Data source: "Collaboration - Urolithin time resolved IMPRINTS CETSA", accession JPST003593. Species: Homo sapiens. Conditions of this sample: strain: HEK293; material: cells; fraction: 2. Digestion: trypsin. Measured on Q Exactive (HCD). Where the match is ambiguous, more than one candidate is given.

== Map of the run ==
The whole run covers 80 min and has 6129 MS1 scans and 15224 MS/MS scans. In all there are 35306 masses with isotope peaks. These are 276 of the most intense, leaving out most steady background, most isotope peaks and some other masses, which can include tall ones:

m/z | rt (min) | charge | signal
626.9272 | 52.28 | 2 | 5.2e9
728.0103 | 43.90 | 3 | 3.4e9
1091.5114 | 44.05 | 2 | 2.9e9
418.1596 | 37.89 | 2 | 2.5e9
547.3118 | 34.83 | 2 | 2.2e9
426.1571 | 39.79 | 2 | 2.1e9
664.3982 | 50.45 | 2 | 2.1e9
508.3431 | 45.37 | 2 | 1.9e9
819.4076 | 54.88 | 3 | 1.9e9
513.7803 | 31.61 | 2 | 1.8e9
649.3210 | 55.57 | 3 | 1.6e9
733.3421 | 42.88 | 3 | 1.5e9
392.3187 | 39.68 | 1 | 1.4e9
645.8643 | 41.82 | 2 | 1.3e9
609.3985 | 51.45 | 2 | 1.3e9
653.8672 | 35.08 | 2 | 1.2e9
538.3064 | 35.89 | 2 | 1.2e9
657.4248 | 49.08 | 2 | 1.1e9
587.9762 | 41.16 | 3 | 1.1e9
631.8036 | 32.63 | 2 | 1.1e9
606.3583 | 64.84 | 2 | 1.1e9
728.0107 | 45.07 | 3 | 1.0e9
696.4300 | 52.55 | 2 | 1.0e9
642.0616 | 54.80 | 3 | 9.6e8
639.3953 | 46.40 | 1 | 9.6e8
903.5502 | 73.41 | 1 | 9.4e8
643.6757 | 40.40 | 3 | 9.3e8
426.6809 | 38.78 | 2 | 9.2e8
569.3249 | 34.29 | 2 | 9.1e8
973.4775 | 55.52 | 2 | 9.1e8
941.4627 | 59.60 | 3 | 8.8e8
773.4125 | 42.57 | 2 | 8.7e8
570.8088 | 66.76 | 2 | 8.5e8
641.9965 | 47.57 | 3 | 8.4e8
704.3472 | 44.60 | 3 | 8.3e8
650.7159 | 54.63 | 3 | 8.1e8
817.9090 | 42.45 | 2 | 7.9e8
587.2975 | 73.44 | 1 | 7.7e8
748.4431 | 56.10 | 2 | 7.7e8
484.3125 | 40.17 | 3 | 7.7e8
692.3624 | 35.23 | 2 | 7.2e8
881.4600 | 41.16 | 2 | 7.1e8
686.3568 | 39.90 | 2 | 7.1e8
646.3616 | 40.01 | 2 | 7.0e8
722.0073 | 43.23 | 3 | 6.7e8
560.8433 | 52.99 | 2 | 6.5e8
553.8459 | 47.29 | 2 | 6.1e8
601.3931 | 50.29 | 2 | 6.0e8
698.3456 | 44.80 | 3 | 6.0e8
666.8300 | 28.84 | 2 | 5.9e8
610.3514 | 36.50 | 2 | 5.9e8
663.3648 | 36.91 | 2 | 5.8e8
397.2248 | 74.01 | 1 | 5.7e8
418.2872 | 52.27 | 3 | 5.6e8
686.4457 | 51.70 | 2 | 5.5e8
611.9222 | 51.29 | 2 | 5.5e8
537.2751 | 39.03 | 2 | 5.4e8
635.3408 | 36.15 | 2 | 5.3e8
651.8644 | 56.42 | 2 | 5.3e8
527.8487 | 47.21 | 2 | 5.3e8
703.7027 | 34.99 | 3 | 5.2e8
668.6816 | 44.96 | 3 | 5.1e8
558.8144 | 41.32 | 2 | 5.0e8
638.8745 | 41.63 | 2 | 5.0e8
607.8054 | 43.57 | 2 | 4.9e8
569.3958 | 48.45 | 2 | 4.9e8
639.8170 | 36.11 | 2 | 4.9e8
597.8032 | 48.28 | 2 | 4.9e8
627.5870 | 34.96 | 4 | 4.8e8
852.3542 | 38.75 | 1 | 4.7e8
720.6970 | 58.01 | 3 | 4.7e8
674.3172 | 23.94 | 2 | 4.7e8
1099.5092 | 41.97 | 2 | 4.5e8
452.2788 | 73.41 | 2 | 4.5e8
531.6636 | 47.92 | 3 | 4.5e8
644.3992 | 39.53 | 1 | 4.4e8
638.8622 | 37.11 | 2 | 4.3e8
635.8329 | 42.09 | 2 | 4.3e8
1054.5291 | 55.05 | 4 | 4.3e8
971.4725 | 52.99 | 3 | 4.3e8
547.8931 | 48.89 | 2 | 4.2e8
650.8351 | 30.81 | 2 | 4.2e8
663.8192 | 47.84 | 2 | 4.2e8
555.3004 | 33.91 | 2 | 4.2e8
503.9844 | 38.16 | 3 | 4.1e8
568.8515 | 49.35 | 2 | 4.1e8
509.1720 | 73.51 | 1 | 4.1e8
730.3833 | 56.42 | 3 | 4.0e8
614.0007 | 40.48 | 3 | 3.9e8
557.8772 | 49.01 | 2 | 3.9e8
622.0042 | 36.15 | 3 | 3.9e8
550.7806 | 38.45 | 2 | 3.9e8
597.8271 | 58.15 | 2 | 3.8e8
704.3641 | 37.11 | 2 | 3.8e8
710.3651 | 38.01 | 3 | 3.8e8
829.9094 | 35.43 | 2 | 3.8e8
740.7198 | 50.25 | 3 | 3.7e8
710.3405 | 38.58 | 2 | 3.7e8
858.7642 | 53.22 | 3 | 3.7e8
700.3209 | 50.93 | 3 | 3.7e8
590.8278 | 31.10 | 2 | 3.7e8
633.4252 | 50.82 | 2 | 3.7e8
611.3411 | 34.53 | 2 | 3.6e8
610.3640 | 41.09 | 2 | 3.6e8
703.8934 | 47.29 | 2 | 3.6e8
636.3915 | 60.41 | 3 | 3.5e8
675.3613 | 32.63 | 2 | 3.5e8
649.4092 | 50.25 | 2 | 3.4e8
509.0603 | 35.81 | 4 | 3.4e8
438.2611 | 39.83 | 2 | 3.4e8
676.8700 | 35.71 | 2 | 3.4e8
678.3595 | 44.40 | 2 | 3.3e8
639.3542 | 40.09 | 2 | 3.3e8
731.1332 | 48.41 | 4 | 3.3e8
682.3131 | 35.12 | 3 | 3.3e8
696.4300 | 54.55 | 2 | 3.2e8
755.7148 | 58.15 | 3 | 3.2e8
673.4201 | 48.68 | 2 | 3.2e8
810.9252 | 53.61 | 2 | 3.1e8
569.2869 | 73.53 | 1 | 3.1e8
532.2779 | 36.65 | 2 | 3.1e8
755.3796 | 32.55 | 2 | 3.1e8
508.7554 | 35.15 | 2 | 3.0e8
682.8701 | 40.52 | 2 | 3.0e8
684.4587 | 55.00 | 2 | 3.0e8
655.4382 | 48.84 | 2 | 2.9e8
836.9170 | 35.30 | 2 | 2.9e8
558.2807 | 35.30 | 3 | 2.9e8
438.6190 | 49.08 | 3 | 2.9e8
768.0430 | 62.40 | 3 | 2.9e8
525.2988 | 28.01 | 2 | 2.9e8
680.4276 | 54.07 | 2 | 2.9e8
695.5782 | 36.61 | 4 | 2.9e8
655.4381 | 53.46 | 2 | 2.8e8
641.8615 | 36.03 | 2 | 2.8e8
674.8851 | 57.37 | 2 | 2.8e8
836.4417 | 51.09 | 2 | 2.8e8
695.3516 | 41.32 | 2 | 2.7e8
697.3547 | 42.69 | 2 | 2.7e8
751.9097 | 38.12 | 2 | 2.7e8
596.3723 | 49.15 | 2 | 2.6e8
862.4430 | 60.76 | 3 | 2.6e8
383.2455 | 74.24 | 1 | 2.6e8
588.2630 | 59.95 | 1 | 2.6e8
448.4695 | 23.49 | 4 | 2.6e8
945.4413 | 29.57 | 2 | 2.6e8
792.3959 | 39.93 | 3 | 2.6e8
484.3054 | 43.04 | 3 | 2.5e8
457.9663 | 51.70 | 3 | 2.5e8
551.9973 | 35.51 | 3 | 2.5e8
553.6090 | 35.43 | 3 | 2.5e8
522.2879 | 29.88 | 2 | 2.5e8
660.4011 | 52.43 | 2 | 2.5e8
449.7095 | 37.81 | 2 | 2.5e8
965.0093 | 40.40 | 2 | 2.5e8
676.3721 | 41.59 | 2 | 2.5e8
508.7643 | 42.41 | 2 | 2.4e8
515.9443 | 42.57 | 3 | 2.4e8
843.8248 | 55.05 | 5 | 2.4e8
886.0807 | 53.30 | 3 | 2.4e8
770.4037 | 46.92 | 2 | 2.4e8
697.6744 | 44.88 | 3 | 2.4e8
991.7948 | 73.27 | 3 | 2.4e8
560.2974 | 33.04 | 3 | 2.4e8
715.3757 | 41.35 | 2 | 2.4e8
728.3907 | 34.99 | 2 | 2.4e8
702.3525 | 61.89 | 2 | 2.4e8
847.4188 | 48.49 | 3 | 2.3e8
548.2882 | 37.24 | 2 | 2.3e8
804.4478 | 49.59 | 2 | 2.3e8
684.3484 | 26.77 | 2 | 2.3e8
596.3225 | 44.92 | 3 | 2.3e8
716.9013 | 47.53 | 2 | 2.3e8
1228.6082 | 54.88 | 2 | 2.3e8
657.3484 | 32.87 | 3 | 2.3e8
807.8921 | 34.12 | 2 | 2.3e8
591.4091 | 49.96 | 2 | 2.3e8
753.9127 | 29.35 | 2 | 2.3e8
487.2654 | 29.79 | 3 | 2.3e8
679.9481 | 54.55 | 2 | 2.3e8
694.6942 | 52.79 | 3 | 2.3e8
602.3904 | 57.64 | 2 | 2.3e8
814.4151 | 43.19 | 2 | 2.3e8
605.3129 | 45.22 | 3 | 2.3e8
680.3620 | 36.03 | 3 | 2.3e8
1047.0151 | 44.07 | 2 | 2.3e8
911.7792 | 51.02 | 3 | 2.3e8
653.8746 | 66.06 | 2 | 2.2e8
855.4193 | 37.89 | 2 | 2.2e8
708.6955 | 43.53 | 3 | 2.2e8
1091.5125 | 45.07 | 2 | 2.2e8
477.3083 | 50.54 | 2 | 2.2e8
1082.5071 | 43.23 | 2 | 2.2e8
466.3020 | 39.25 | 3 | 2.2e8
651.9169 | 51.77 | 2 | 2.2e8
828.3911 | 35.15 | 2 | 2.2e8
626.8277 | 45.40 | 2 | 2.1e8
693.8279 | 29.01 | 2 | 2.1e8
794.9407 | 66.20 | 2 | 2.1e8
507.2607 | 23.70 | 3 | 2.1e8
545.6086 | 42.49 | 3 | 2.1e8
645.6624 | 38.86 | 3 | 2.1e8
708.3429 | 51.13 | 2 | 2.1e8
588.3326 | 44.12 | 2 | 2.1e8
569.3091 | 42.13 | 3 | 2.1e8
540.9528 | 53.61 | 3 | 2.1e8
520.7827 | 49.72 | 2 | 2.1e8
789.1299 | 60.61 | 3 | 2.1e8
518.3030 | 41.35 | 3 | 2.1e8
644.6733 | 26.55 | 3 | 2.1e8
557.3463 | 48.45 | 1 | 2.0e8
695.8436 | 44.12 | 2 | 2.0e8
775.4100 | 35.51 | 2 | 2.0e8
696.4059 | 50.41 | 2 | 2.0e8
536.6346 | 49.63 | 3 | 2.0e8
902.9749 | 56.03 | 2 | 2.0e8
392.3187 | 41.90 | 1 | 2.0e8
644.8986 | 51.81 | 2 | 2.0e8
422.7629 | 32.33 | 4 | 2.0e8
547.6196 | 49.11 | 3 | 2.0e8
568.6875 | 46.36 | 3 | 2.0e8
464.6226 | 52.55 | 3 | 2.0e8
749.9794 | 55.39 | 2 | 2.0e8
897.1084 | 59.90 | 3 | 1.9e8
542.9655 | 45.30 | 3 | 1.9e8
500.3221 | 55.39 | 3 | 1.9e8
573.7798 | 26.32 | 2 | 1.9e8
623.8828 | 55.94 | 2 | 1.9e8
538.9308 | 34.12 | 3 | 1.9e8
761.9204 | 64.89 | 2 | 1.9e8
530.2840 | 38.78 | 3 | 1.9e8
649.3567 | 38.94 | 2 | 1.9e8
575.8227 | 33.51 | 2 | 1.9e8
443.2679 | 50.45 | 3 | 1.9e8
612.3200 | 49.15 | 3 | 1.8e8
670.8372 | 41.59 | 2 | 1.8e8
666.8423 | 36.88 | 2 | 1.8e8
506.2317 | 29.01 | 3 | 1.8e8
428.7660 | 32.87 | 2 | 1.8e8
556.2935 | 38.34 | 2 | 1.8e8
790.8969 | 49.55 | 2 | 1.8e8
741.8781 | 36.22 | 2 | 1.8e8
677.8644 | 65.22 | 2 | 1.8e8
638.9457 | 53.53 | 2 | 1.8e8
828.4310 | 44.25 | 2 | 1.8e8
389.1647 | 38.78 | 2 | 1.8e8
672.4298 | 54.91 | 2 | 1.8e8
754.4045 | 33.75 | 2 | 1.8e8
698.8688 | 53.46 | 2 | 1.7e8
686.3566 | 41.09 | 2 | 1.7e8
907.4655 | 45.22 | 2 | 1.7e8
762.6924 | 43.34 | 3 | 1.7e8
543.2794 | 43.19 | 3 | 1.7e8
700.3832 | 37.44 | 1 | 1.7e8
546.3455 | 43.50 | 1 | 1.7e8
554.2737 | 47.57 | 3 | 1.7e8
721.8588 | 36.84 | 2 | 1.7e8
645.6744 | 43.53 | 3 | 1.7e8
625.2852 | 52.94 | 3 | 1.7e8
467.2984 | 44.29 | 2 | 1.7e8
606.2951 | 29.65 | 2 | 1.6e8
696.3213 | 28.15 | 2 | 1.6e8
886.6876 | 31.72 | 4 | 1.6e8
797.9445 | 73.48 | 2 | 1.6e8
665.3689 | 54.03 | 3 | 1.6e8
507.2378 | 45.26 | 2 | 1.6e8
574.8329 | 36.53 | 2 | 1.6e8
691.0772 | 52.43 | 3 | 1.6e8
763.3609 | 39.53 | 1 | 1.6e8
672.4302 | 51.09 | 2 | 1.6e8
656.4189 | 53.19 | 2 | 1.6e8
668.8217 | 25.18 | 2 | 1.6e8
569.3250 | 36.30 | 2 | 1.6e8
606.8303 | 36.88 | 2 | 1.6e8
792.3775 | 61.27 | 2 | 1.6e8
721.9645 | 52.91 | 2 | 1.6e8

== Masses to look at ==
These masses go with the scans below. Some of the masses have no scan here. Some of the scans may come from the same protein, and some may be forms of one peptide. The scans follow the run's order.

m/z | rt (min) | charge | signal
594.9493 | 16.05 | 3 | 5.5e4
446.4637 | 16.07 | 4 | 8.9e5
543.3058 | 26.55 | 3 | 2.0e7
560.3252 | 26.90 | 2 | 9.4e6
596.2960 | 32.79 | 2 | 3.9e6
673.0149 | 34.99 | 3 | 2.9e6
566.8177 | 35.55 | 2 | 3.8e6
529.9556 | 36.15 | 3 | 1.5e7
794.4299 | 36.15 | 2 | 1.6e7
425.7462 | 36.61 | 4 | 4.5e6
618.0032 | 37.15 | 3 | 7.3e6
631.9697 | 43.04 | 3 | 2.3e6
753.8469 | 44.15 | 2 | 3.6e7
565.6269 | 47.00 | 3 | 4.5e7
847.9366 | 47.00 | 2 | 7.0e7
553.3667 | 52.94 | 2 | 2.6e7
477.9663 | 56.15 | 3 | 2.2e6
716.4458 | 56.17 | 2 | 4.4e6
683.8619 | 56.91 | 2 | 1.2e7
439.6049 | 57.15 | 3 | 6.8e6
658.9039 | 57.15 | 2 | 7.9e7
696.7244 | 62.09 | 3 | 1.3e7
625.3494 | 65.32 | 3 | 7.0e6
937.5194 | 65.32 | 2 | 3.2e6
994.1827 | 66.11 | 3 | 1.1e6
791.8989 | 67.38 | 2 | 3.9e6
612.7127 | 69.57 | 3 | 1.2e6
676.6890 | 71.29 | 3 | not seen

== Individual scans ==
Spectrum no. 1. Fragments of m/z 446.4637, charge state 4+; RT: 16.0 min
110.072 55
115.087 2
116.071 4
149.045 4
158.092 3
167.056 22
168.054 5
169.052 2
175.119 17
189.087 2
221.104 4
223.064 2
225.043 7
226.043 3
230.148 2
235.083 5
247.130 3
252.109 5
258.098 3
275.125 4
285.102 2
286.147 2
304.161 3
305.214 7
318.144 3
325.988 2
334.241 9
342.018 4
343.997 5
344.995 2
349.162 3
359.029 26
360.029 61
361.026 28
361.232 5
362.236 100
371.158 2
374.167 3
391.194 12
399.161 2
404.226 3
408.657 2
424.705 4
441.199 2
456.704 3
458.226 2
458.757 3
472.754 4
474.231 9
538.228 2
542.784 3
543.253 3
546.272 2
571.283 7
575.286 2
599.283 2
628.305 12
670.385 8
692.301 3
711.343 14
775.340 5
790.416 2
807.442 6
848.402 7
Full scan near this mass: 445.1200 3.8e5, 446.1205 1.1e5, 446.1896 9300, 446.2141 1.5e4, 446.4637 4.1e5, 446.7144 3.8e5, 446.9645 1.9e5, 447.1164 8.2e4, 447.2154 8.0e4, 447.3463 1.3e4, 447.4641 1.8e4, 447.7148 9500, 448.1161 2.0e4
Top hit: [+304.2071]-GPPNHHM[+15.9949]GPM[+15.9949]SER (confidence 99%)
Marked peaks: 175.12 y1+; 304.16 y2+; 391.19 y3+; 538.23 y4+; 318.14 y5++; 692.30 y6+; 362.24 b1+; 670.39 b4+; 807.44 b5+; 404.23 b5++; 472.75 b6++; 546.27 b7++; 158.09 y1-NH3+; 374.17 y3-NH3+; 474.23 y4-CH4SO+; 571.28 y5-CH4SO+; 286.15 y5-CH4SO++; 628.31 y6-CH4SO+; 775.34 y7-CH4SO+; 790.42 b5-NH3+; 334.24 a1+; 247.13 internal HH-CO; 252.11 internal NH; 275.13 internal HH; 285.10 internal HM[+15.9949]; 349.16 internal PNH; 110.07 Imm-H; 305.21 whole tag

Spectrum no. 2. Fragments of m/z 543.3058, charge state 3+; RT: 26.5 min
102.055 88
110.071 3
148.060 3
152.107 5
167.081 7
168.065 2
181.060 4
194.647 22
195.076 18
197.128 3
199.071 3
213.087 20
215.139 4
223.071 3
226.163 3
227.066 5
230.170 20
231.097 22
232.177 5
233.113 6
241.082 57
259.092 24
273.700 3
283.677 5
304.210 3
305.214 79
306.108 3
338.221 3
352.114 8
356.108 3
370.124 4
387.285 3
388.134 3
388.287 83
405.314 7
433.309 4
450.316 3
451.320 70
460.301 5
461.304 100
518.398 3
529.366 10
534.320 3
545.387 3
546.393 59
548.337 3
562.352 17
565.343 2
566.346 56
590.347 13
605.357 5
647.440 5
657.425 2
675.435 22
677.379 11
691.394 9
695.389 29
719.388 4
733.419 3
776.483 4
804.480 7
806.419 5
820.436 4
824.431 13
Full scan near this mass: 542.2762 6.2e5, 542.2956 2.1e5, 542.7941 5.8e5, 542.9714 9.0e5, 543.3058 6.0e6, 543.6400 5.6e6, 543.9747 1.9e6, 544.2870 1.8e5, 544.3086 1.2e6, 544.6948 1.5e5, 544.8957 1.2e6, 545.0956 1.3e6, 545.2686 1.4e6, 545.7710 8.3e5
Top hit: LK[+304.2071]EEEEDK[+304.2071] (confidence 99%)
Marked peaks: 451.32 y1+; 226.16 y1++; 566.35 y2+; 283.68 y2++; 695.39 y3+; 824.43 y4+; 546.39 b2+; 273.70 b2++; 675.44 b3+; 338.22 b3++; 804.48 b4+; 433.31 y1-H2O+; 548.34 y2-H2O+; 677.38 y3-H2O+; 806.42 y4-H2O+; 529.37 b2-NH3+; 657.43 b3-H2O+; 518.40 a2+; 647.44 a3+; 776.48 a4+; 370.12 internal EEE-H2O; 388.13 internal EEE; 691.39 internal K[+304.2071]EE; 820.44 internal K[+304.2071]EEE; 102.06 Imm-E; 305.21 whole tag

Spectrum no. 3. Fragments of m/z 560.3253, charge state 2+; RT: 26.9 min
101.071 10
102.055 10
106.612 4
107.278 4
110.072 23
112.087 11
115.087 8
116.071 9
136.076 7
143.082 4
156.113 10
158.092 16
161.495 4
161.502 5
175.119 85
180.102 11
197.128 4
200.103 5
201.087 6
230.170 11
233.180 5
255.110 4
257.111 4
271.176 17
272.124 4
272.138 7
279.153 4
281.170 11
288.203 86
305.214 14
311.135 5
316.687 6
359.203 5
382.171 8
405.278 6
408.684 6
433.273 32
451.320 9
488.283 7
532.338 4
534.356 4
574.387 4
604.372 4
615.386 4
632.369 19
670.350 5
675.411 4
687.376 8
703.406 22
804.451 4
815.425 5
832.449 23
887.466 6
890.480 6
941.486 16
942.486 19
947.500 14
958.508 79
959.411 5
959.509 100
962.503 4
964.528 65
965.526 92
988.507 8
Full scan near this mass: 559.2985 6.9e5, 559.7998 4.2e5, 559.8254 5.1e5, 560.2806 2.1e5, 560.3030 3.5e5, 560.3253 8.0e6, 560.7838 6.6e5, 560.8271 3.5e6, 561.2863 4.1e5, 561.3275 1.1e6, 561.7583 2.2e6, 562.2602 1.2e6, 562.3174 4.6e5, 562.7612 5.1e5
Top hit: [+304.2071]-QQAAELR (confidence 95%)
Marked peaks: 175.12 y1+; 288.20 y2+; 488.28 y4+; 687.38 y6+; 433.27 b1+; 632.37 b3+; 703.41 b4+; 832.45 b5+; 158.09 y1-NH3+; 271.18 y2-NH3+; 670.35 y6-NH3+; 815.43 b5-NH3+; 405.28 a1+; 604.37 a3+; 675.41 a4+; 804.45 a5+; 272.12 internal AAE; 101.07 Imm-Q; 102.06 Imm-E; 112.09 Imm-R-NH3; 305.21 whole tag

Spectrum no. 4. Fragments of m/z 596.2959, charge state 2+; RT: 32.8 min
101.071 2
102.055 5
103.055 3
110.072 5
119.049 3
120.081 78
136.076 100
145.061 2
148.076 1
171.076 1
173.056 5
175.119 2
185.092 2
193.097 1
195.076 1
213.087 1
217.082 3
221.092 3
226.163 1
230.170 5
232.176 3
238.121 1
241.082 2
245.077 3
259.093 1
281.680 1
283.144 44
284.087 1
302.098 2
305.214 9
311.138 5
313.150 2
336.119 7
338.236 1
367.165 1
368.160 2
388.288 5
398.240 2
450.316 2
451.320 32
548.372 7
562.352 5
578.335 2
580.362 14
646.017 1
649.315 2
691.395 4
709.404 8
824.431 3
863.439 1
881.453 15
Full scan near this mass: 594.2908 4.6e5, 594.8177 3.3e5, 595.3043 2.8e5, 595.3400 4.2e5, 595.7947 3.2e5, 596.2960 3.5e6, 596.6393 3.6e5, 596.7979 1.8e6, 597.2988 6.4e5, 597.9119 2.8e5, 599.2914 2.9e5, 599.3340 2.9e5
Top hit: FYGDEEK[+304.2071] (confidence 98%)
Marked peaks: 451.32 y1+; 580.36 y2+; 709.40 y3+; 824.43 y4+; 881.45 y5+; 311.14 b2+; 368.16 b3+; 562.35 y2-H2O+; 691.40 y3-H2O+; 863.44 y5-H2O+; 283.14 a2+; 145.06 internal GD-CO; 173.06 internal GD; 193.10 internal YG-CO; 217.08 internal DE-CO; 221.09 internal YG; 241.08 internal EE-H2O; 245.08 internal DE; 259.09 internal EE; 284.09 internal GDE-H2O; 302.10 internal GDE; 336.12 internal YGD; 102.06 Imm-E; 120.08 Imm-F; 136.08 Imm-Y; 305.21 whole tag

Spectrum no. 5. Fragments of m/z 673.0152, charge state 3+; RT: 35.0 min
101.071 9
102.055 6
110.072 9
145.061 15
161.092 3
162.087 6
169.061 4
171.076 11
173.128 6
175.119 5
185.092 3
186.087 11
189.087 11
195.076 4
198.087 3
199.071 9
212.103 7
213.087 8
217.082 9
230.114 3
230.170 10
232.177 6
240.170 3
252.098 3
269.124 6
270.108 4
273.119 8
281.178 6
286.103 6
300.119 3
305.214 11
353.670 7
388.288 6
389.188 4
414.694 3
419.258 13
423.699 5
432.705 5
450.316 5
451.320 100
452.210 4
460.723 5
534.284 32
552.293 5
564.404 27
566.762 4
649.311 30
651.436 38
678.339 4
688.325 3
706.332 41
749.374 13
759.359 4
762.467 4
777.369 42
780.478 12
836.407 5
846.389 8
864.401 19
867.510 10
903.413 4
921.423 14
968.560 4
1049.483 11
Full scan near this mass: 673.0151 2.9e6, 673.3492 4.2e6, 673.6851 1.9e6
Top hit: [+304.2071]-NDN[+0.9840]GASGQTSESIK[+304.2071] (confidence 99%)
Marked peaks: 451.32 y1+; 564.40 y2+; 651.44 y3+; 780.48 y4+; 867.51 y5+; 968.56 y6+; 419.26 b1+; 534.28 b2+; 649.31 b3+; 706.33 b4+; 777.37 b5+; 864.40 b6+; 921.42 b7+; 1049.48 b8+; 762.47 y4-H2O+; 688.33 b4-H2O+; 759.36 b5-H2O+; 846.39 b6-H2O+; 903.41 b7-H2O+; 678.34 a4+; 749.37 a5+; 836.41 a6+; 145.06 internal SG; 161.09 internal TS-CO; 171.08 internal TS-H2O; 186.09 internal GQ; 189.09 internal TS; 199.07 internal SE-H2O; 212.10 internal QT-H2O; 217.08 internal SE; 230.11 internal QT; 273.12 internal SGQ; 101.07 Imm-Q; 102.06 Imm-E; 305.21 whole tag

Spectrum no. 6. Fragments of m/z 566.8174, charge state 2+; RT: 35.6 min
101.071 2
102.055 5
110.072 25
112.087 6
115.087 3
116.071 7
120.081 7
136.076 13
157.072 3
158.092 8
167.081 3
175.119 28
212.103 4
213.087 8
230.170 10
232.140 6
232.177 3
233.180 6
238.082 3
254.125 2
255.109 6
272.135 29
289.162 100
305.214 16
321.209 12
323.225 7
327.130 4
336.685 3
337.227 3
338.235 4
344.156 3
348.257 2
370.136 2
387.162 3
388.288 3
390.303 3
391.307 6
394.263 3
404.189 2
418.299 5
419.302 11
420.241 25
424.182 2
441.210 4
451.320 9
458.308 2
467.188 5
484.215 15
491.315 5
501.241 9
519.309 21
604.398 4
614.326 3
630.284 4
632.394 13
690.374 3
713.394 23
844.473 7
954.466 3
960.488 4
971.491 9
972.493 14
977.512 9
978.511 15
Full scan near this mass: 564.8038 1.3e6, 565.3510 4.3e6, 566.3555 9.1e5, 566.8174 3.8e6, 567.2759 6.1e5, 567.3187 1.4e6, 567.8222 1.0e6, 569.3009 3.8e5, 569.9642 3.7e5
Top hit: [+304.2071]-DVLPN[+0.9840]NR (confidence 99%)
Marked peaks: 175.12 y1+; 289.16 y2+; 404.19 y3+; 501.24 y4+; 614.33 y5+; 713.39 y6+; 420.24 b1+; 519.31 b2+; 632.39 b3+; 844.47 b5+; 158.09 y1-NH3+; 272.14 y2-NH3+; 387.16 y3-NH3+; 484.22 y4-NH3+; 491.32 a2+; 604.40 a3+; 213.09 internal PN[+0.9840]; 327.13 internal PN[+0.9840]N; 112.09 Imm-R-NH3; 305.21 whole tag

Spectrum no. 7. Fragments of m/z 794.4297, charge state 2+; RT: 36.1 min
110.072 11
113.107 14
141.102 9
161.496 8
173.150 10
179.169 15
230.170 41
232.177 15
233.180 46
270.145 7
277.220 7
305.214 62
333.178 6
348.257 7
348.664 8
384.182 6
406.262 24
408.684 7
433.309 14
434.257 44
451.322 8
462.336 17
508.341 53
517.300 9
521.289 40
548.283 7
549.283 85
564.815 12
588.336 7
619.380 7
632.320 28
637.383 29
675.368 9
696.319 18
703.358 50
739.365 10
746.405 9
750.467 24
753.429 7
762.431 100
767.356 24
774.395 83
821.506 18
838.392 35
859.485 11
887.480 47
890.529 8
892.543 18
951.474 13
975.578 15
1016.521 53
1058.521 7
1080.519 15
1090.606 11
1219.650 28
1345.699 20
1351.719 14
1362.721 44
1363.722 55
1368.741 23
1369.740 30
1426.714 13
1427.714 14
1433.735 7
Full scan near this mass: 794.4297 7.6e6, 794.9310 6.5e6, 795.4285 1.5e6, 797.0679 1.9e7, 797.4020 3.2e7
Top hit: [+304.2071]-EDM[+15.9949]AALE[+57.0215]K[+304.2071] (confidence 90%)
Marked peaks: 451.32 y1+; 637.38 y2+; 750.47 y3+; 821.51 y4+; 892.54 y5+; 434.26 b1+; 549.28 b2+; 696.32 b3+; 767.36 b4+; 838.39 b5+; 951.47 b6+; 433.31 y1-H2O+; 975.58 y6-CH4SO+; 1090.61 y7-CH4SO+; 632.32 b3-CH4SO+; 703.36 b4-CH4SO+; 774.40 b5-CH4SO+; 887.48 b6-CH4SO+; 406.26 a1+; 521.29 a2+; 739.37 a4+; 762.43 parent-CH4SO++; 305.21 whole tag

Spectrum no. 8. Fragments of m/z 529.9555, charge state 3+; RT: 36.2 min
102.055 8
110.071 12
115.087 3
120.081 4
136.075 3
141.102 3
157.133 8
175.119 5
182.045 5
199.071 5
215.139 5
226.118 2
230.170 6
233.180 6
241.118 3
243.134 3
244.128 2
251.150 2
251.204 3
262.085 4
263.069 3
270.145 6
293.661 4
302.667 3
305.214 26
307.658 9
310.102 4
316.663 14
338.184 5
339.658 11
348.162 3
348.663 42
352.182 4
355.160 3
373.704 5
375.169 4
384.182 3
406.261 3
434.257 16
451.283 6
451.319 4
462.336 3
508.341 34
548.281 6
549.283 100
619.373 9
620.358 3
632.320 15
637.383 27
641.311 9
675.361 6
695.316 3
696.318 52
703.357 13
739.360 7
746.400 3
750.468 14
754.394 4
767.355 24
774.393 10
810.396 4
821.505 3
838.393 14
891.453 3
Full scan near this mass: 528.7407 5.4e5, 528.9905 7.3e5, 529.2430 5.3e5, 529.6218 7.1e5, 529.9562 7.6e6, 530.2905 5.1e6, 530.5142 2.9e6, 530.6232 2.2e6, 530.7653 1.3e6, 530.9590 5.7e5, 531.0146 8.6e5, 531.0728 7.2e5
Same neutral mass as scan 7, at another charge and at about the same time. Recurring here: that scan's b2+, b3+, b4+, b5+, y1+, y2+, y3+ and y4+.
Top hit: [+304.2071]-EDM[+15.9949]AALE[+57.0215]K[+304.2071] (confidence 90%)
Marked peaks: 451.32 y1+; 637.38 y2+; 750.47 y3+; 821.51 y4+; 434.26 b1+; 549.28 b2+; 696.32 b3+; 767.36 b4+; 838.39 b5+; 619.37 y2-H2O+; 620.36 y2-NH3+; 632.32 b3-CH4SO+; 703.36 b4-CH4SO+; 774.39 b5-CH4SO+; 406.26 a1+; 739.36 a4+; 810.40 a5+; 263.07 internal DM[+15.9949]; 102.06 Imm-E; 305.21 whole tag

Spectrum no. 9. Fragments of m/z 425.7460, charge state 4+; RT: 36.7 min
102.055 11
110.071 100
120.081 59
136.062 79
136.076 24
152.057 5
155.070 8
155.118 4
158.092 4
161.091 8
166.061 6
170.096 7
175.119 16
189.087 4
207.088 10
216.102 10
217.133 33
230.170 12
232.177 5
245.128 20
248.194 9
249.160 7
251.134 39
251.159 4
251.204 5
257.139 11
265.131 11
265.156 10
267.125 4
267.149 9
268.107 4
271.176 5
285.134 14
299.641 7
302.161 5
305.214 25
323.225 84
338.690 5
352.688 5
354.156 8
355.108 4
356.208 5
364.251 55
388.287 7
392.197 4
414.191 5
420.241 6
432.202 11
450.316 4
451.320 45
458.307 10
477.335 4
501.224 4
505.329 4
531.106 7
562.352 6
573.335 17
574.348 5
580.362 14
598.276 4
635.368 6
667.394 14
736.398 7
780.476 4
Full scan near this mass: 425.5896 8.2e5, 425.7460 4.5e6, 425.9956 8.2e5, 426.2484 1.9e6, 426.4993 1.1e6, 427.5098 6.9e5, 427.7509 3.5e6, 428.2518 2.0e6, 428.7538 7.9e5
Top hit: unassigned

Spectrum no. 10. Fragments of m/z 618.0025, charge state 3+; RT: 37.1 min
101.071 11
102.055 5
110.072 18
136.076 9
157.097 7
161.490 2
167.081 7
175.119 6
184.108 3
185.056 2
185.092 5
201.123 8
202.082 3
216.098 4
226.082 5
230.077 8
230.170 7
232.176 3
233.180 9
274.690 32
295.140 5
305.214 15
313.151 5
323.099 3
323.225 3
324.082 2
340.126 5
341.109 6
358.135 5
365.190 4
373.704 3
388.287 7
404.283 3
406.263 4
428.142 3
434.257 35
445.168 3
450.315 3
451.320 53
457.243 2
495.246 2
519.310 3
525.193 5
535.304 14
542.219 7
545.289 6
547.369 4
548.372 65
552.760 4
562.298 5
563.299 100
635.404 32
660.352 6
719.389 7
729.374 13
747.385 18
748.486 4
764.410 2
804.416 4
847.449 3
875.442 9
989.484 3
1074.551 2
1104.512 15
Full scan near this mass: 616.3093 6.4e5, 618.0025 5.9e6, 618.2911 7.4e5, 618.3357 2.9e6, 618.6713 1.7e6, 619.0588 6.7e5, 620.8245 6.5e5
Top hit: [+304.2071]-EEPSQNDISPK[+304.2071] (confidence 99%)
Marked peaks: 451.32 y1+; 548.37 y2+; 274.69 y2++; 635.40 y3+; 748.49 y4+; 434.26 b1+; 563.30 b2+; 660.35 b3+; 747.39 b4+; 875.44 b5+; 989.48 b6+; 1104.51 b7+; 545.29 b2-H2O+; 729.37 b4-H2O+; 406.26 a1+; 535.30 a2+; 719.39 a4+; 847.45 a5+; 157.10 internal PS-CO; 167.08 internal PS-H2O; 185.09 internal PS; 201.12 internal IS; 202.08 internal ND-CO; 216.10 internal SQ; 230.08 internal ND; 295.14 internal PSQ-H2O; 313.15 internal PSQ; 358.14 internal QND; 445.17 internal SQND; 542.22 internal PSQND; 101.07 Imm-Q; 102.06 Imm-E; 305.21 whole tag

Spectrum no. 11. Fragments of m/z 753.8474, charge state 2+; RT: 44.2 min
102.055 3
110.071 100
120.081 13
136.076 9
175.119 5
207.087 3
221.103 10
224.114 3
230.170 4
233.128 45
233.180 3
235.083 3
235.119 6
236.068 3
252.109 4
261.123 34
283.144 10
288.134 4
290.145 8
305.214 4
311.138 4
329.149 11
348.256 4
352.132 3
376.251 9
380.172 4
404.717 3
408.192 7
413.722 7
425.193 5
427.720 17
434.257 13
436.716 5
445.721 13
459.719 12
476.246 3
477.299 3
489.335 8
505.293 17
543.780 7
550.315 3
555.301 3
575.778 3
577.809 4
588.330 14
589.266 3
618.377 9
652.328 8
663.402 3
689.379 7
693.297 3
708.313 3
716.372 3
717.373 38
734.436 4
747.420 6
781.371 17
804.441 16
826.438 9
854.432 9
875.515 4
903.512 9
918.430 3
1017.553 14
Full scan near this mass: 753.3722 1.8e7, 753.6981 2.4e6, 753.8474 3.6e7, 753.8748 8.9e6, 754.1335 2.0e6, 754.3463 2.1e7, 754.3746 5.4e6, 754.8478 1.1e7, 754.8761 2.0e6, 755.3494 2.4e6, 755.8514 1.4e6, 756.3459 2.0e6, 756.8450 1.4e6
Top hit: [+304.2071]-EAM[+15.9949]EHPYFY (confidence 99%)
Marked peaks: 329.15 y2+; 589.27 y4+; 434.26 b1+; 505.29 b2+; 652.33 b3+; 781.37 b4+; 918.43 b5+; 459.72 b5++; 311.14 y2-H2O+; 588.33 b3-CH4SO+; 717.37 b4-CH4SO+; 854.43 b5-CH4SO+; 477.30 a2+; 408.19 internal PYF; 102.06 Imm-E; 110.07 Imm-H; 120.08 Imm-F; 136.08 Imm-Y; 305.21 whole tag

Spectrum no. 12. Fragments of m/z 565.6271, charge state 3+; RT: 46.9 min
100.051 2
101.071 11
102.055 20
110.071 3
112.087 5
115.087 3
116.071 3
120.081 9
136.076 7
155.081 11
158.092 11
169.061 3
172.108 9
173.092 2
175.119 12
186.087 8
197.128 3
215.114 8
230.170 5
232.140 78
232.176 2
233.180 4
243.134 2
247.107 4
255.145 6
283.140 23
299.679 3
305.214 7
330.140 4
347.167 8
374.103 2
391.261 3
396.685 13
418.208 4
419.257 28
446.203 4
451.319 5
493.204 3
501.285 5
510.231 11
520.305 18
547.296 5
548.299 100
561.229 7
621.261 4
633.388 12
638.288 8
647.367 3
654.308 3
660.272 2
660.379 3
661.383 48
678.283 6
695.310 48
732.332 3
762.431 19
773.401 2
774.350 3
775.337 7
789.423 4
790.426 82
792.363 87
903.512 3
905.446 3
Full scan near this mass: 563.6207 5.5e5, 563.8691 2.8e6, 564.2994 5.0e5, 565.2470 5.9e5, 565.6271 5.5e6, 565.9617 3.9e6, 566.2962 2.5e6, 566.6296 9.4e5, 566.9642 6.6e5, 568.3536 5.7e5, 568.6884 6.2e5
Top hit: [+304.2071]-NELEIPGQYDGR (confidence 99%)
Marked peaks: 175.12 y1+; 232.14 y2+; 347.17 y3+; 510.23 y4+; 638.29 y5+; 695.31 y6+; 792.36 y7+; 396.69 y7++; 905.45 y8+; 419.26 b1+; 548.30 b2+; 661.38 b3+; 790.43 b4+; 903.51 b5+; 158.09 y1-NH3+; 215.11 y2-NH3+; 330.14 y3-NH3+; 493.20 y4-NH3+; 247.11 y4-NH3++; 621.26 y5-NH3+; 678.28 y6-NH3+; 774.35 y7-H2O+; 775.34 y7-NH3+; 773.40 b4-NH3+; 391.26 a1+; 520.31 a2+; 633.39 a3+; 762.43 a4+; 155.08 internal PG; 186.09 internal GQ; 243.13 internal EL; 283.14 internal PGQ; 446.20 internal PGQY; 561.23 internal PGQYD; 101.07 Imm-Q; 102.06 Imm-E; 112.09 Imm-R-NH3; 136.08 Imm-Y; 305.21 whole tag

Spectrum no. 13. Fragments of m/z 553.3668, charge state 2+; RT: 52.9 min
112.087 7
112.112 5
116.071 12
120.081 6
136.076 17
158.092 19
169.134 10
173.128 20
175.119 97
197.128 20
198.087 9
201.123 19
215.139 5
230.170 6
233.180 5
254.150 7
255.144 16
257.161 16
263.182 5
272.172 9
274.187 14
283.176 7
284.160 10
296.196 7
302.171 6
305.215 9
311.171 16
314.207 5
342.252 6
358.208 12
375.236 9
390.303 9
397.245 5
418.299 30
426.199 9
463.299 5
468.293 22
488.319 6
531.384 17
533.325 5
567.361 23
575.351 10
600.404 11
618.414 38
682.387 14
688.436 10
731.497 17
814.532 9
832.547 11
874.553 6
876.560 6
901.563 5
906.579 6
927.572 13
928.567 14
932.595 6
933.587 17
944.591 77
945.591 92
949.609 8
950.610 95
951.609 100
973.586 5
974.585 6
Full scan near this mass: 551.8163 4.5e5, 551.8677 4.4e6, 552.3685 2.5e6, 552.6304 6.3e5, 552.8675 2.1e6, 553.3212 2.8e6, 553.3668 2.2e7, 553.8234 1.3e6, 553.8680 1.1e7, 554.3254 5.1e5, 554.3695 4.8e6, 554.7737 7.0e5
Top hit: [+304.2071]-LLSITVR (confidence 99%)
Marked peaks: 175.12 y1+; 274.19 y2+; 375.24 y3+; 488.32 y4+; 575.35 y5+; 688.44 y6+; 418.30 b1+; 531.38 b2+; 618.41 b3+; 731.50 b4+; 832.55 b5+; 158.09 y1-NH3+; 257.16 y2-NH3+; 358.21 y3-NH3+; 600.40 b3-H2O+; 814.53 b5-H2O+; 390.30 a1+; 284.16 internal SIT-H2O; 296.20 internal LSI-H2O; 302.17 internal SIT; 314.21 internal LSI; 112.09 Imm-R-NH3; 305.22 whole tag

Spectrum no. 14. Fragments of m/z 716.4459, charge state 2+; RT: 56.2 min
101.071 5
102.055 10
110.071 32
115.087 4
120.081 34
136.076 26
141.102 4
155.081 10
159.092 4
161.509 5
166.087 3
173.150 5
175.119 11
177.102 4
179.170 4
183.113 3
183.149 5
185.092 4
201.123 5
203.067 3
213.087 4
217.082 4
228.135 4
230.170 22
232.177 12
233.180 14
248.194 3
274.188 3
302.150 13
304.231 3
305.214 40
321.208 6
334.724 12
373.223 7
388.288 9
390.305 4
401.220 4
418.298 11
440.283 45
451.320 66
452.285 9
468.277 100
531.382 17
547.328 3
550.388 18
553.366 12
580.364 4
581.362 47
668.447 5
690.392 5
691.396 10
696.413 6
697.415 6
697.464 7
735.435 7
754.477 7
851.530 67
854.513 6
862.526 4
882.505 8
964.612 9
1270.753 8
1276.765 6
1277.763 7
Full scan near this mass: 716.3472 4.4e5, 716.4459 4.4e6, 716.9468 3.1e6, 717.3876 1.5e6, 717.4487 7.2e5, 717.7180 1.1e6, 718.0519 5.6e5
Top hit: [+304.2071]-YLPGFVK[+304.2071] (confidence 99%)
Marked peaks: 451.32 y1+; 550.39 y2+; 754.48 y4+; 851.53 y5+; 964.61 y6+; 468.28 b1+; 581.36 b2+; 735.44 b4+; 882.51 b5+; 440.28 a1+; 553.37 a2+; 854.51 a5+; 155.08 internal PG; 302.15 internal PGF; 401.22 internal PGFV; 120.08 Imm-F; 136.08 Imm-Y; 305.21 whole tag

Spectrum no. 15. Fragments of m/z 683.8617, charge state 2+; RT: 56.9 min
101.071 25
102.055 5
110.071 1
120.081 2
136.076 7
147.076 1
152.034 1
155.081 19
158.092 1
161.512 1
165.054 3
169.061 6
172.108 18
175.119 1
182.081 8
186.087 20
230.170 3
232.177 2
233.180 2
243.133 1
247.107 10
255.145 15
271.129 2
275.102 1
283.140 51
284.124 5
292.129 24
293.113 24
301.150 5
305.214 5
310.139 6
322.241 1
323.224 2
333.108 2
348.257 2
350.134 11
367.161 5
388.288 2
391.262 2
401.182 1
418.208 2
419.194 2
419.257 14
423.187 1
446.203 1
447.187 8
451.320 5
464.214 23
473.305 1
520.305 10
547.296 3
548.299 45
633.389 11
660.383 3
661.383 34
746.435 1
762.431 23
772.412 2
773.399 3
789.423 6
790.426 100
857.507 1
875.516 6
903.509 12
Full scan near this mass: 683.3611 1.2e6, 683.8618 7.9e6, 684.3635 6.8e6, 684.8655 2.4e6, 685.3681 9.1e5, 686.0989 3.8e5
Relative to scan 12, the neutral mass is about 328.15 Da lighter. The peaks in common include that scan's b1+, b2+, b3+, b4+ and b5+. Moved by the same mass: scan 12's y4+ to 182.08 (y1+ here), y5+ to 310.14 (y2+ here), y6+ to 367.16 (y3+ here), y7+ to 464.21 (y4+ here).
Top hit: [+304.2071]-NELEIPGQY (confidence 99%)
Marked peaks: 182.08 y1+; 310.14 y2+; 367.16 y3+; 464.21 y4+; 419.26 b1+; 548.30 b2+; 661.38 b3+; 790.43 b4+; 903.51 b5+; 292.13 y2-H2O+; 293.11 y2-NH3+; 350.13 y3-NH3+; 446.20 y4-H2O+; 447.19 y4-NH3+; 772.41 b4-H2O+; 773.40 b4-NH3+; 391.26 a1+; 520.31 a2+; 633.39 a3+; 762.43 a4+; 875.52 a5+; 155.08 internal PG; 158.09 internal GQ-CO; 186.09 internal GQ; 243.13 internal EL; 283.14 internal PGQ; 101.07 Imm-Q; 102.06 Imm-E; 136.08 Imm-Y; 305.21 whole tag

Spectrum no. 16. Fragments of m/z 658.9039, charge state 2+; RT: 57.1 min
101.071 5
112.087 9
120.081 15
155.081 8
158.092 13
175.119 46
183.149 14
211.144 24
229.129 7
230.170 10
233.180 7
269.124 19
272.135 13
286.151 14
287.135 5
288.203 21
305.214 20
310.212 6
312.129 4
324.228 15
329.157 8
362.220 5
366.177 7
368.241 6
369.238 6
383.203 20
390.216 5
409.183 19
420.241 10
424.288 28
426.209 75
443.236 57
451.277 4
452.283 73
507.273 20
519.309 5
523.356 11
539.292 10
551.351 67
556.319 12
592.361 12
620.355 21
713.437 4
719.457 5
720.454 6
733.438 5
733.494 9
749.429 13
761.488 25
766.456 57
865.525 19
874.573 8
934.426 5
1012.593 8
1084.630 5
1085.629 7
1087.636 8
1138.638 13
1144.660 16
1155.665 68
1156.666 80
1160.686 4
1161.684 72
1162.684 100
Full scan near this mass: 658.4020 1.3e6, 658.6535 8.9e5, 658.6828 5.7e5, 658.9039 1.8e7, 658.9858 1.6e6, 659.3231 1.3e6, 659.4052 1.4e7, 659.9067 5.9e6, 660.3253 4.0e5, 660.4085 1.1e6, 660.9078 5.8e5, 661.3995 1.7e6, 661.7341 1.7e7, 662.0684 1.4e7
Top hit: [+304.2071]-FVPLLPGNR (confidence 98%)
Marked peaks: 175.12 y1+; 443.24 y4+; 556.32 y5+; 766.46 y7+; 865.53 y8+; 452.28 b1+; 551.35 b2+; 761.49 b4+; 874.57 b5+; 158.09 y1-NH3+; 272.14 y2-NH3+; 329.16 y3-NH3+; 426.21 y4-NH3+; 539.29 y5-NH3+; 749.43 y7-NH3+; 424.29 a1+; 523.36 a2+; 733.49 a4+; 155.08 internal PG; 183.15 internal PL-CO; 211.14 internal PL; 269.12 internal PGN; 310.21 internal VPL; 324.23 internal PLL; 112.09 Imm-R-NH3; 120.08 Imm-F; 305.21 whole tag

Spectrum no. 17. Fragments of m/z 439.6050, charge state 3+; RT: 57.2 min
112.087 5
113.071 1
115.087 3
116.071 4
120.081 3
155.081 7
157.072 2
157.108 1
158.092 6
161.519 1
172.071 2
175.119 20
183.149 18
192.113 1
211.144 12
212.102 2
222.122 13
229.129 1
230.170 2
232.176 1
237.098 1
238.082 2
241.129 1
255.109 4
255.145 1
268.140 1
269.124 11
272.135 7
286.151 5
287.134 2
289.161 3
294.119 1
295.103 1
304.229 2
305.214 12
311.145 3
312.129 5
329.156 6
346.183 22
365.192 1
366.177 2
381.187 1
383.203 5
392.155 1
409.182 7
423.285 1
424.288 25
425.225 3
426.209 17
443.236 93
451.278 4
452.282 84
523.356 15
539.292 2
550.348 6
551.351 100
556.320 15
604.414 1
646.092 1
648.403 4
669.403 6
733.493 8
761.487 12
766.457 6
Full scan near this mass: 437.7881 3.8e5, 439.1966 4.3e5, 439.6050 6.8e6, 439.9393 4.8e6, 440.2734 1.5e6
Same neutral mass as scan 16, at another charge and at about the same time. Recurring here: scan 16's b1+, b2+, b4+, y1+, y4+, y5+ and y7+.
Top hit: [+304.2071]-FVPLLPGNR (confidence 99%)
Marked peaks: 175.12 y1+; 289.16 y2+; 346.18 y3+; 443.24 y4+; 222.12 y4++; 556.32 y5+; 669.40 y6+; 766.46 y7+; 452.28 b1+; 551.35 b2+; 648.40 b3+; 761.49 b4+; 157.11 y1-H2O+; 158.09 y1-NH3+; 272.14 y2-NH3+; 329.16 y3-NH3+; 425.23 y4-H2O+; 426.21 y4-NH3+; 539.29 y5-NH3+; 424.29 a1+; 523.36 a2+; 733.49 a4+; 155.08 internal PG; 172.07 internal GN; 183.15 internal PL-CO; 211.14 internal PL; 269.12 internal PGN; 112.09 Imm-R-NH3; 120.08 Imm-F; 305.21 whole tag

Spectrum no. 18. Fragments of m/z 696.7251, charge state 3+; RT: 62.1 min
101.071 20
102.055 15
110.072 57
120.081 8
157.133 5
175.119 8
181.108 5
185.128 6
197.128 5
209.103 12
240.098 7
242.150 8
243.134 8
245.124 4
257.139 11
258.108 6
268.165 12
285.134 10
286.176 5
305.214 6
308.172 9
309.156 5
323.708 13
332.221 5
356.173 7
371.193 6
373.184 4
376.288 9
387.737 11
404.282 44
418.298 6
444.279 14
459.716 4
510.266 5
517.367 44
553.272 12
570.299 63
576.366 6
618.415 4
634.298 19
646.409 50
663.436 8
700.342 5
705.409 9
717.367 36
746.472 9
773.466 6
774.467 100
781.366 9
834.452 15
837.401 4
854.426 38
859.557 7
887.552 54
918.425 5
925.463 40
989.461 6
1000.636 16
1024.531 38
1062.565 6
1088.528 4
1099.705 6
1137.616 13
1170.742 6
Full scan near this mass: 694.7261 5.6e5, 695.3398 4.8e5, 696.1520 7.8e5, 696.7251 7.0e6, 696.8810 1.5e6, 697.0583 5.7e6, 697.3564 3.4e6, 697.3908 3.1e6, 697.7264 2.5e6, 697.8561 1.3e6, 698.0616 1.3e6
Top hit: [+304.2071]-VLEQLIVAHFPM[+15.9949]QSR (confidence 99%)
Marked peaks: 175.12 y1+; 634.30 y5+; 781.37 y6+; 918.43 y7+; 459.72 y7++; 989.46 y8+; 1088.53 y9+; 404.28 b1+; 517.37 b2+; 646.41 b3+; 774.47 b4+; 887.55 b5+; 1000.64 b6+; 1099.71 b7+; 1170.74 b8+; 245.12 y2-NH3+; 373.18 y3-NH3+; 570.30 y5-CH4SO+; 717.37 y6-CH4SO+; 854.43 y7-CH4SO+; 925.46 y8-CH4SO+; 1024.53 y9-CH4SO+; 1137.62 y10-CH4SO+; 376.29 a1+; 618.42 a3+; 746.47 a4+; 859.56 a5+; 181.11 internal AH-CO; 209.10 internal AH; 240.10 internal EQ-H2O; 242.15 internal QL; 243.13 internal LE; 257.14 internal HF-CO; 258.11 internal EQ; 285.13 internal HF; 308.17 internal VAH; 356.17 internal AHF; 371.19 internal LEQ; 101.07 Imm-Q; 102.06 Imm-E; 110.07 Imm-H; 120.08 Imm-F; 305.21 whole tag

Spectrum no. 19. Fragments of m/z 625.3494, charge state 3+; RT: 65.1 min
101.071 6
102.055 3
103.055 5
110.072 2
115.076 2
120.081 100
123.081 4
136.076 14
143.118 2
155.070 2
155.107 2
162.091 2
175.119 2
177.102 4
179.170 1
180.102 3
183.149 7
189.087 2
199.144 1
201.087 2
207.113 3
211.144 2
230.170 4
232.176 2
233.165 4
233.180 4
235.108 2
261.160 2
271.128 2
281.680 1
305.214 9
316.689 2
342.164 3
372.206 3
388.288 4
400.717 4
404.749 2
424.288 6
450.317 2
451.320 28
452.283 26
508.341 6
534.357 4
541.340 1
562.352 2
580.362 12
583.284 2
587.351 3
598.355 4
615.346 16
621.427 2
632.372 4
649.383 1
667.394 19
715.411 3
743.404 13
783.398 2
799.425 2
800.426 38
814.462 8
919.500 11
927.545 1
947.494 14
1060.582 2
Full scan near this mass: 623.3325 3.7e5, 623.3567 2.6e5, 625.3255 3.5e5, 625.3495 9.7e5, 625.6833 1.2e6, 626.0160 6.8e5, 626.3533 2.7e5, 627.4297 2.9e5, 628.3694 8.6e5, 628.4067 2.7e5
Top hit: [+304.2071]-FYQGFLFSEK[+304.2071] (confidence 99%)
Marked peaks: 451.32 y1+; 580.36 y2+; 667.39 y3+; 814.46 y4+; 927.55 y5+; 452.28 b1+; 615.35 b2+; 743.40 b3+; 800.43 b4+; 947.49 b5+; 1060.58 b6+; 562.35 y2-H2O+; 281.68 y2-H2O++; 649.38 y3-H2O+; 783.40 b4-NH3+; 424.29 a1+; 587.35 a2+; 715.41 a3+; 919.50 a5+; 207.11 internal FS-CO; 233.17 internal FL-CO; 235.11 internal FS; 261.16 internal FL; 101.07 Imm-Q; 102.06 Imm-E; 120.08 Imm-F; 136.08 Imm-Y; 305.21 whole tag

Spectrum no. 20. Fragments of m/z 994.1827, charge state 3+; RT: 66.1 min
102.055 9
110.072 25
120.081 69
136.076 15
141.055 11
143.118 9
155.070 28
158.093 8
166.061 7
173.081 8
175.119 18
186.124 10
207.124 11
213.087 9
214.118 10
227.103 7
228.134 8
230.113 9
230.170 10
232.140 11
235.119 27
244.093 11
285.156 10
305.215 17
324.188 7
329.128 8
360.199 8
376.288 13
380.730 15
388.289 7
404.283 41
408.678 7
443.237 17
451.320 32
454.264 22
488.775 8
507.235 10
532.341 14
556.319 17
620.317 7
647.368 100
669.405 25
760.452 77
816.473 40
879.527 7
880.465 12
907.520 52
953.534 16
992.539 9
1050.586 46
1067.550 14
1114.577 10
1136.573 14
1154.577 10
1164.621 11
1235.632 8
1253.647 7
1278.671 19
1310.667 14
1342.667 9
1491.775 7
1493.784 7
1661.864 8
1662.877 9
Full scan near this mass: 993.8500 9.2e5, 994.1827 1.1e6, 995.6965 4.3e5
Top hit: [+304.2071]-VQDLFC[+57.0215]SVGLNVNNPHFLIM[+15.9949]QGR as its M+2 isotope (confidence 99%)
Marked peaks: 175.12 y1+; 232.14 y2+; 360.20 y3+; 507.24 y4+; 620.32 y5+; 880.47 y7+; 1114.58 y9+; 1342.67 y11+; 404.28 b1+; 532.34 b2+; 647.37 b3+; 760.45 b4+; 907.52 b5+; 1067.55 b6+; 1154.58 b7+; 1253.65 b8+; 1310.67 b9+; 158.09 y1-NH3+; 443.24 y4-CH4SO+; 556.32 y5-CH4SO+; 669.41 y6-CH4SO+; 816.47 y7-CH4SO+; 953.53 y8-CH4SO+; 1050.59 y9-CH4SO+; 1164.62 y10-CH4SO+; 1278.67 y11-CH4SO+; 1491.78 y13-CH4SO+; 1136.57 b7-H2O+; 1235.63 b8-H2O+; 376.29 a1+; 879.53 a5+; 186.12 internal NV-CO; 207.12 internal PH-CO; 214.12 internal NV; 228.13 internal LN; 235.12 internal PH; 244.09 internal QD; 285.16 internal GLN; 110.07 Imm-H; 120.08 Imm-F; 305.22 whole tag

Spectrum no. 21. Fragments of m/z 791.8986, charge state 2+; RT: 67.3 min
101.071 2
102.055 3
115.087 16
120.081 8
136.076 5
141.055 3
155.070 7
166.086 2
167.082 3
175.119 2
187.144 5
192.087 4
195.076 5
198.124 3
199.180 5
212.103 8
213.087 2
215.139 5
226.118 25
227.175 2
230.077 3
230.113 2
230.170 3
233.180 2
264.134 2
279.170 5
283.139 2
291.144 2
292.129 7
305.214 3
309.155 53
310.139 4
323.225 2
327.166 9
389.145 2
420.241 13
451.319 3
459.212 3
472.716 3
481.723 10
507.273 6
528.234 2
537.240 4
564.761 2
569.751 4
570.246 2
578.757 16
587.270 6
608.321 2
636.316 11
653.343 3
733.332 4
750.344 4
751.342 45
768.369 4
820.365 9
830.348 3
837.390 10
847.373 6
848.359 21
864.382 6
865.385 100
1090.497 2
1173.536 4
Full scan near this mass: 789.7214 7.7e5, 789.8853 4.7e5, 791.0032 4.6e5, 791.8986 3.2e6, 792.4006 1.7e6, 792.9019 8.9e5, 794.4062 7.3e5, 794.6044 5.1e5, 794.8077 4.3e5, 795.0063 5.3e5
Top hit: [+304.2071]-DSEDNPQTLLF (confidence 99%)
Marked peaks: 166.09 y1+; 279.17 y2+; 420.24 b1+; 507.27 b2+; 636.32 b3+; 751.34 b4+; 865.39 b5+; 1090.50 b7+; 733.33 b4-H2O+; 847.37 b5-H2O+; 848.36 b5-NH3+; 1173.54 b8-H2O+; 608.32 a3+; 837.39 a5+; 187.14 internal TL-CO; 198.12 internal PQ-CO; 199.18 internal LL-CO; 212.10 internal NP; 215.14 internal TL; 226.12 internal PQ; 227.18 internal LL; 230.08 internal DN; 230.11 internal QT; 309.16 internal PQT-H2O; 327.17 internal PQT; 101.07 Imm-Q; 102.06 Imm-E; 120.08 Imm-F; 305.21 whole tag

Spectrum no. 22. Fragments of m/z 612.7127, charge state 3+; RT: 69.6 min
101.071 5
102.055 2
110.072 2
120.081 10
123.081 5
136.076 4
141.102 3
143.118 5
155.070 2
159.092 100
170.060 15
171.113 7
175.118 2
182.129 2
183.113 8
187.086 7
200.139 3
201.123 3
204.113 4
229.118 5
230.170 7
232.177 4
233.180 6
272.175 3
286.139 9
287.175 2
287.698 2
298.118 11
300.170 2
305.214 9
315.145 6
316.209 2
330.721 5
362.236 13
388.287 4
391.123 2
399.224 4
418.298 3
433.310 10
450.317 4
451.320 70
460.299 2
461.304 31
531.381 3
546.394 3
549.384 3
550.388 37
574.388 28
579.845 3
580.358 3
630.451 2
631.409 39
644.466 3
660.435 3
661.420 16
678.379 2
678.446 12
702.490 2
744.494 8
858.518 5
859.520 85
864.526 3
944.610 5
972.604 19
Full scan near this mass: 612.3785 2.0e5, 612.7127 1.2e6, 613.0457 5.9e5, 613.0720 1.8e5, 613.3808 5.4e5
Top hit: [+304.2071]-GVLGLDLWQVK[+304.2071] (confidence 99%)
Marked peaks: 451.32 y1+; 550.39 y2+; 678.45 y3+; 864.53 y4+; 362.24 b1+; 461.30 b2+; 574.39 b3+; 631.41 b4+; 744.49 b5+; 859.52 b6+; 972.60 b7+; 660.44 y3-H2O+; 661.42 y3-NH3+; 433.31 a2+; 546.39 a3+; 944.61 a7+; 143.12 internal LG-CO; 171.11 internal LG; 201.12 internal LD-CO; 229.12 internal LD; 272.18 internal LW-CO; 286.14 internal GLD; 300.17 internal LW; 315.15 internal WQ; 399.22 internal LGLD; 101.07 Imm-Q; 159.09 Imm-W; 305.21 whole tag

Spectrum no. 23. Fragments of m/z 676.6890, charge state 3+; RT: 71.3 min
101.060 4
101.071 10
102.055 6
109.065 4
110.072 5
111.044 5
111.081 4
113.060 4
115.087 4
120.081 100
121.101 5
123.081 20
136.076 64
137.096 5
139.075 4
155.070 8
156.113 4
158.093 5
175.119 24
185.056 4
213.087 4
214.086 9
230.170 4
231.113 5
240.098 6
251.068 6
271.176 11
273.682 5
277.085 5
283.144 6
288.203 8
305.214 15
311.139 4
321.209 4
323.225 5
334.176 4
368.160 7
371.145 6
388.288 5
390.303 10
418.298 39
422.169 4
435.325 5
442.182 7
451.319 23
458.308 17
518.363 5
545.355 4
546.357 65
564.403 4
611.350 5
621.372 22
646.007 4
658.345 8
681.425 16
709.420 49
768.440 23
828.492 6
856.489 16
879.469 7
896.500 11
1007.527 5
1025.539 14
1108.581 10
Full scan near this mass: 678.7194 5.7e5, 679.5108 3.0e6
Top hit: [+304.2071]-LQYFM[+15.9949]EQFYGIIR (confidence 99%)
Marked peaks: 175.12 y1+; 288.20 y2+; 458.31 y4+; 621.37 y5+; 768.44 y6+; 896.50 y7+; 1025.54 y8+; 418.30 b1+; 546.36 b2+; 709.42 b3+; 856.49 b4+; 158.09 y1-NH3+; 271.18 y2-NH3+; 879.47 y7-NH3+; 1007.53 y8-H2O+; 1108.58 y9-CH4SO+; 390.30 a1+; 518.36 a2+; 681.43 a3+; 828.49 a4+; 277.09 internal M[+15.9949]E; 283.14 internal YF-CO; 311.14 internal YF; 334.18 internal YGI; 368.16 internal FYG; 101.07 Imm-Q; 102.06 Imm-E; 120.08 Imm-F; 136.08 Imm-Y; 305.21 whole tag

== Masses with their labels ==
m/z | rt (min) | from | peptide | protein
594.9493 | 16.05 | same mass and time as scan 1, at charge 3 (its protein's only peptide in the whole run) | [+304.2071]-GPPNHHM[+15.9949]GPM[+15.9949]SER | WDR33 (rests on one peptide)
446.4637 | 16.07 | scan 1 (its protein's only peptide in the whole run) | [+304.2071]-GPPNHHM[+15.9949]GPM[+15.9949]SER | WDR33 (rests on one peptide)
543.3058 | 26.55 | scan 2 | LK[+304.2071]EEEEDK[+304.2071] | CALR
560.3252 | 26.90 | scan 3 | [+304.2071]-QQAAELR | PSMD5
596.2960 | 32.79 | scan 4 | FYGDEEK[+304.2071] | CALR
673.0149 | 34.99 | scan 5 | [+304.2071]-NDN[+0.9840]GASGQTSESIK[+304.2071] | SLTM
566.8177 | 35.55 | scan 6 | [+304.2071]-DVLPN[+0.9840]NR | TPP2
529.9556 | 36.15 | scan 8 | [+304.2071]-EDM[+15.9949]AALE[+57.0215]K[+304.2071] | TUBA1B (or a close relative)
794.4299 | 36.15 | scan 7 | [+304.2071]-EDM[+15.9949]AALE[+57.0215]K[+304.2071] | TUBA1B (or a close relative)
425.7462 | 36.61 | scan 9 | unknown | -
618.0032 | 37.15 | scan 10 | [+304.2071]-EEPSQNDISPK[+304.2071] | DDX21
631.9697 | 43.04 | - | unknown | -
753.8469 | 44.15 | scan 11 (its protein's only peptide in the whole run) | [+304.2071]-EAM[+15.9949]EHPYFY | CSNK2A1 (or a close relative) (rests on one peptide)
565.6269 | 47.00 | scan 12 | [+304.2071]-NELEIPGQYDGR | PRKDC
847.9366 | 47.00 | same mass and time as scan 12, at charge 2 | [+304.2071]-NELEIPGQYDGR | PRKDC
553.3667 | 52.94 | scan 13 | [+304.2071]-LLSITVR | PRKDC
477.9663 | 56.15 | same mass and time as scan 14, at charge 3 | [+304.2071]-YLPGFVK[+304.2071] | PSMD5
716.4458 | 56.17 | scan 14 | [+304.2071]-YLPGFVK[+304.2071] | PSMD5
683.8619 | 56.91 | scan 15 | [+304.2071]-NELEIPGQY | PRKDC
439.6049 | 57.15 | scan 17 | [+304.2071]-FVPLLPGNR | PRKDC
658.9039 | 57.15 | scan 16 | [+304.2071]-FVPLLPGNR | PRKDC
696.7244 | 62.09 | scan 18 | [+304.2071]-VLEQLIVAHFPM[+15.9949]QSR | PRKDC
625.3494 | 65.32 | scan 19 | [+304.2071]-FYQGFLFSEK[+304.2071] | PRKDC
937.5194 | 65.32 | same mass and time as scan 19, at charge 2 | [+304.2071]-FYQGFLFSEK[+304.2071] | PRKDC
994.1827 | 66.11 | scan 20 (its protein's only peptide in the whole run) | [+304.2071]-VQDLFC[+57.0215]SVGLNVNNPHFLIM[+15.9949]QGR as its M+2 isotope | SMC2 (rests on one peptide)
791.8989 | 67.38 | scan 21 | [+304.2071]-DSEDNPQTLLF | DDX21 (or a close relative)
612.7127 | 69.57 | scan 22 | [+304.2071]-GVLGLDLWQVK[+304.2071] | CALR
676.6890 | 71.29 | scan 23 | [+304.2071]-LQYFM[+15.9949]EQFYGIIR | PRKDC

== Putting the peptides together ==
- Scans 2, 4 and 22: 3 peptides of Calreticulin (CALR, P27797). These scans cover residues 56-62, 312-322 and 367-374 of its 417 residues.
- Scans 3 and 14: 2 peptides of 26S proteasome non-ATPase regulatory subunit 5 (PSMD5, Q16401). These scans cover residues 39-45 and 269-275 of its 504 residues.
- Scans 10 and 21: 2 peptides of Nucleolar RNA helicase 2 (DDX21, Q9NR30). These scans cover residues 81-91 and 364-374 of its 783 residues. 1 of the peptides could also come from a close relative.
- Scans 12, 13, 15, 16, 17, 18, 19 and 23: 7 peptides of DNA-dependent protein kinase catalytic subunit (PRKDC, P78527). These scans cover residues 338-350, 669-675, 1194-1202, 1713-1727, 1961-1970 and 3697-3708 of its 4128 residues.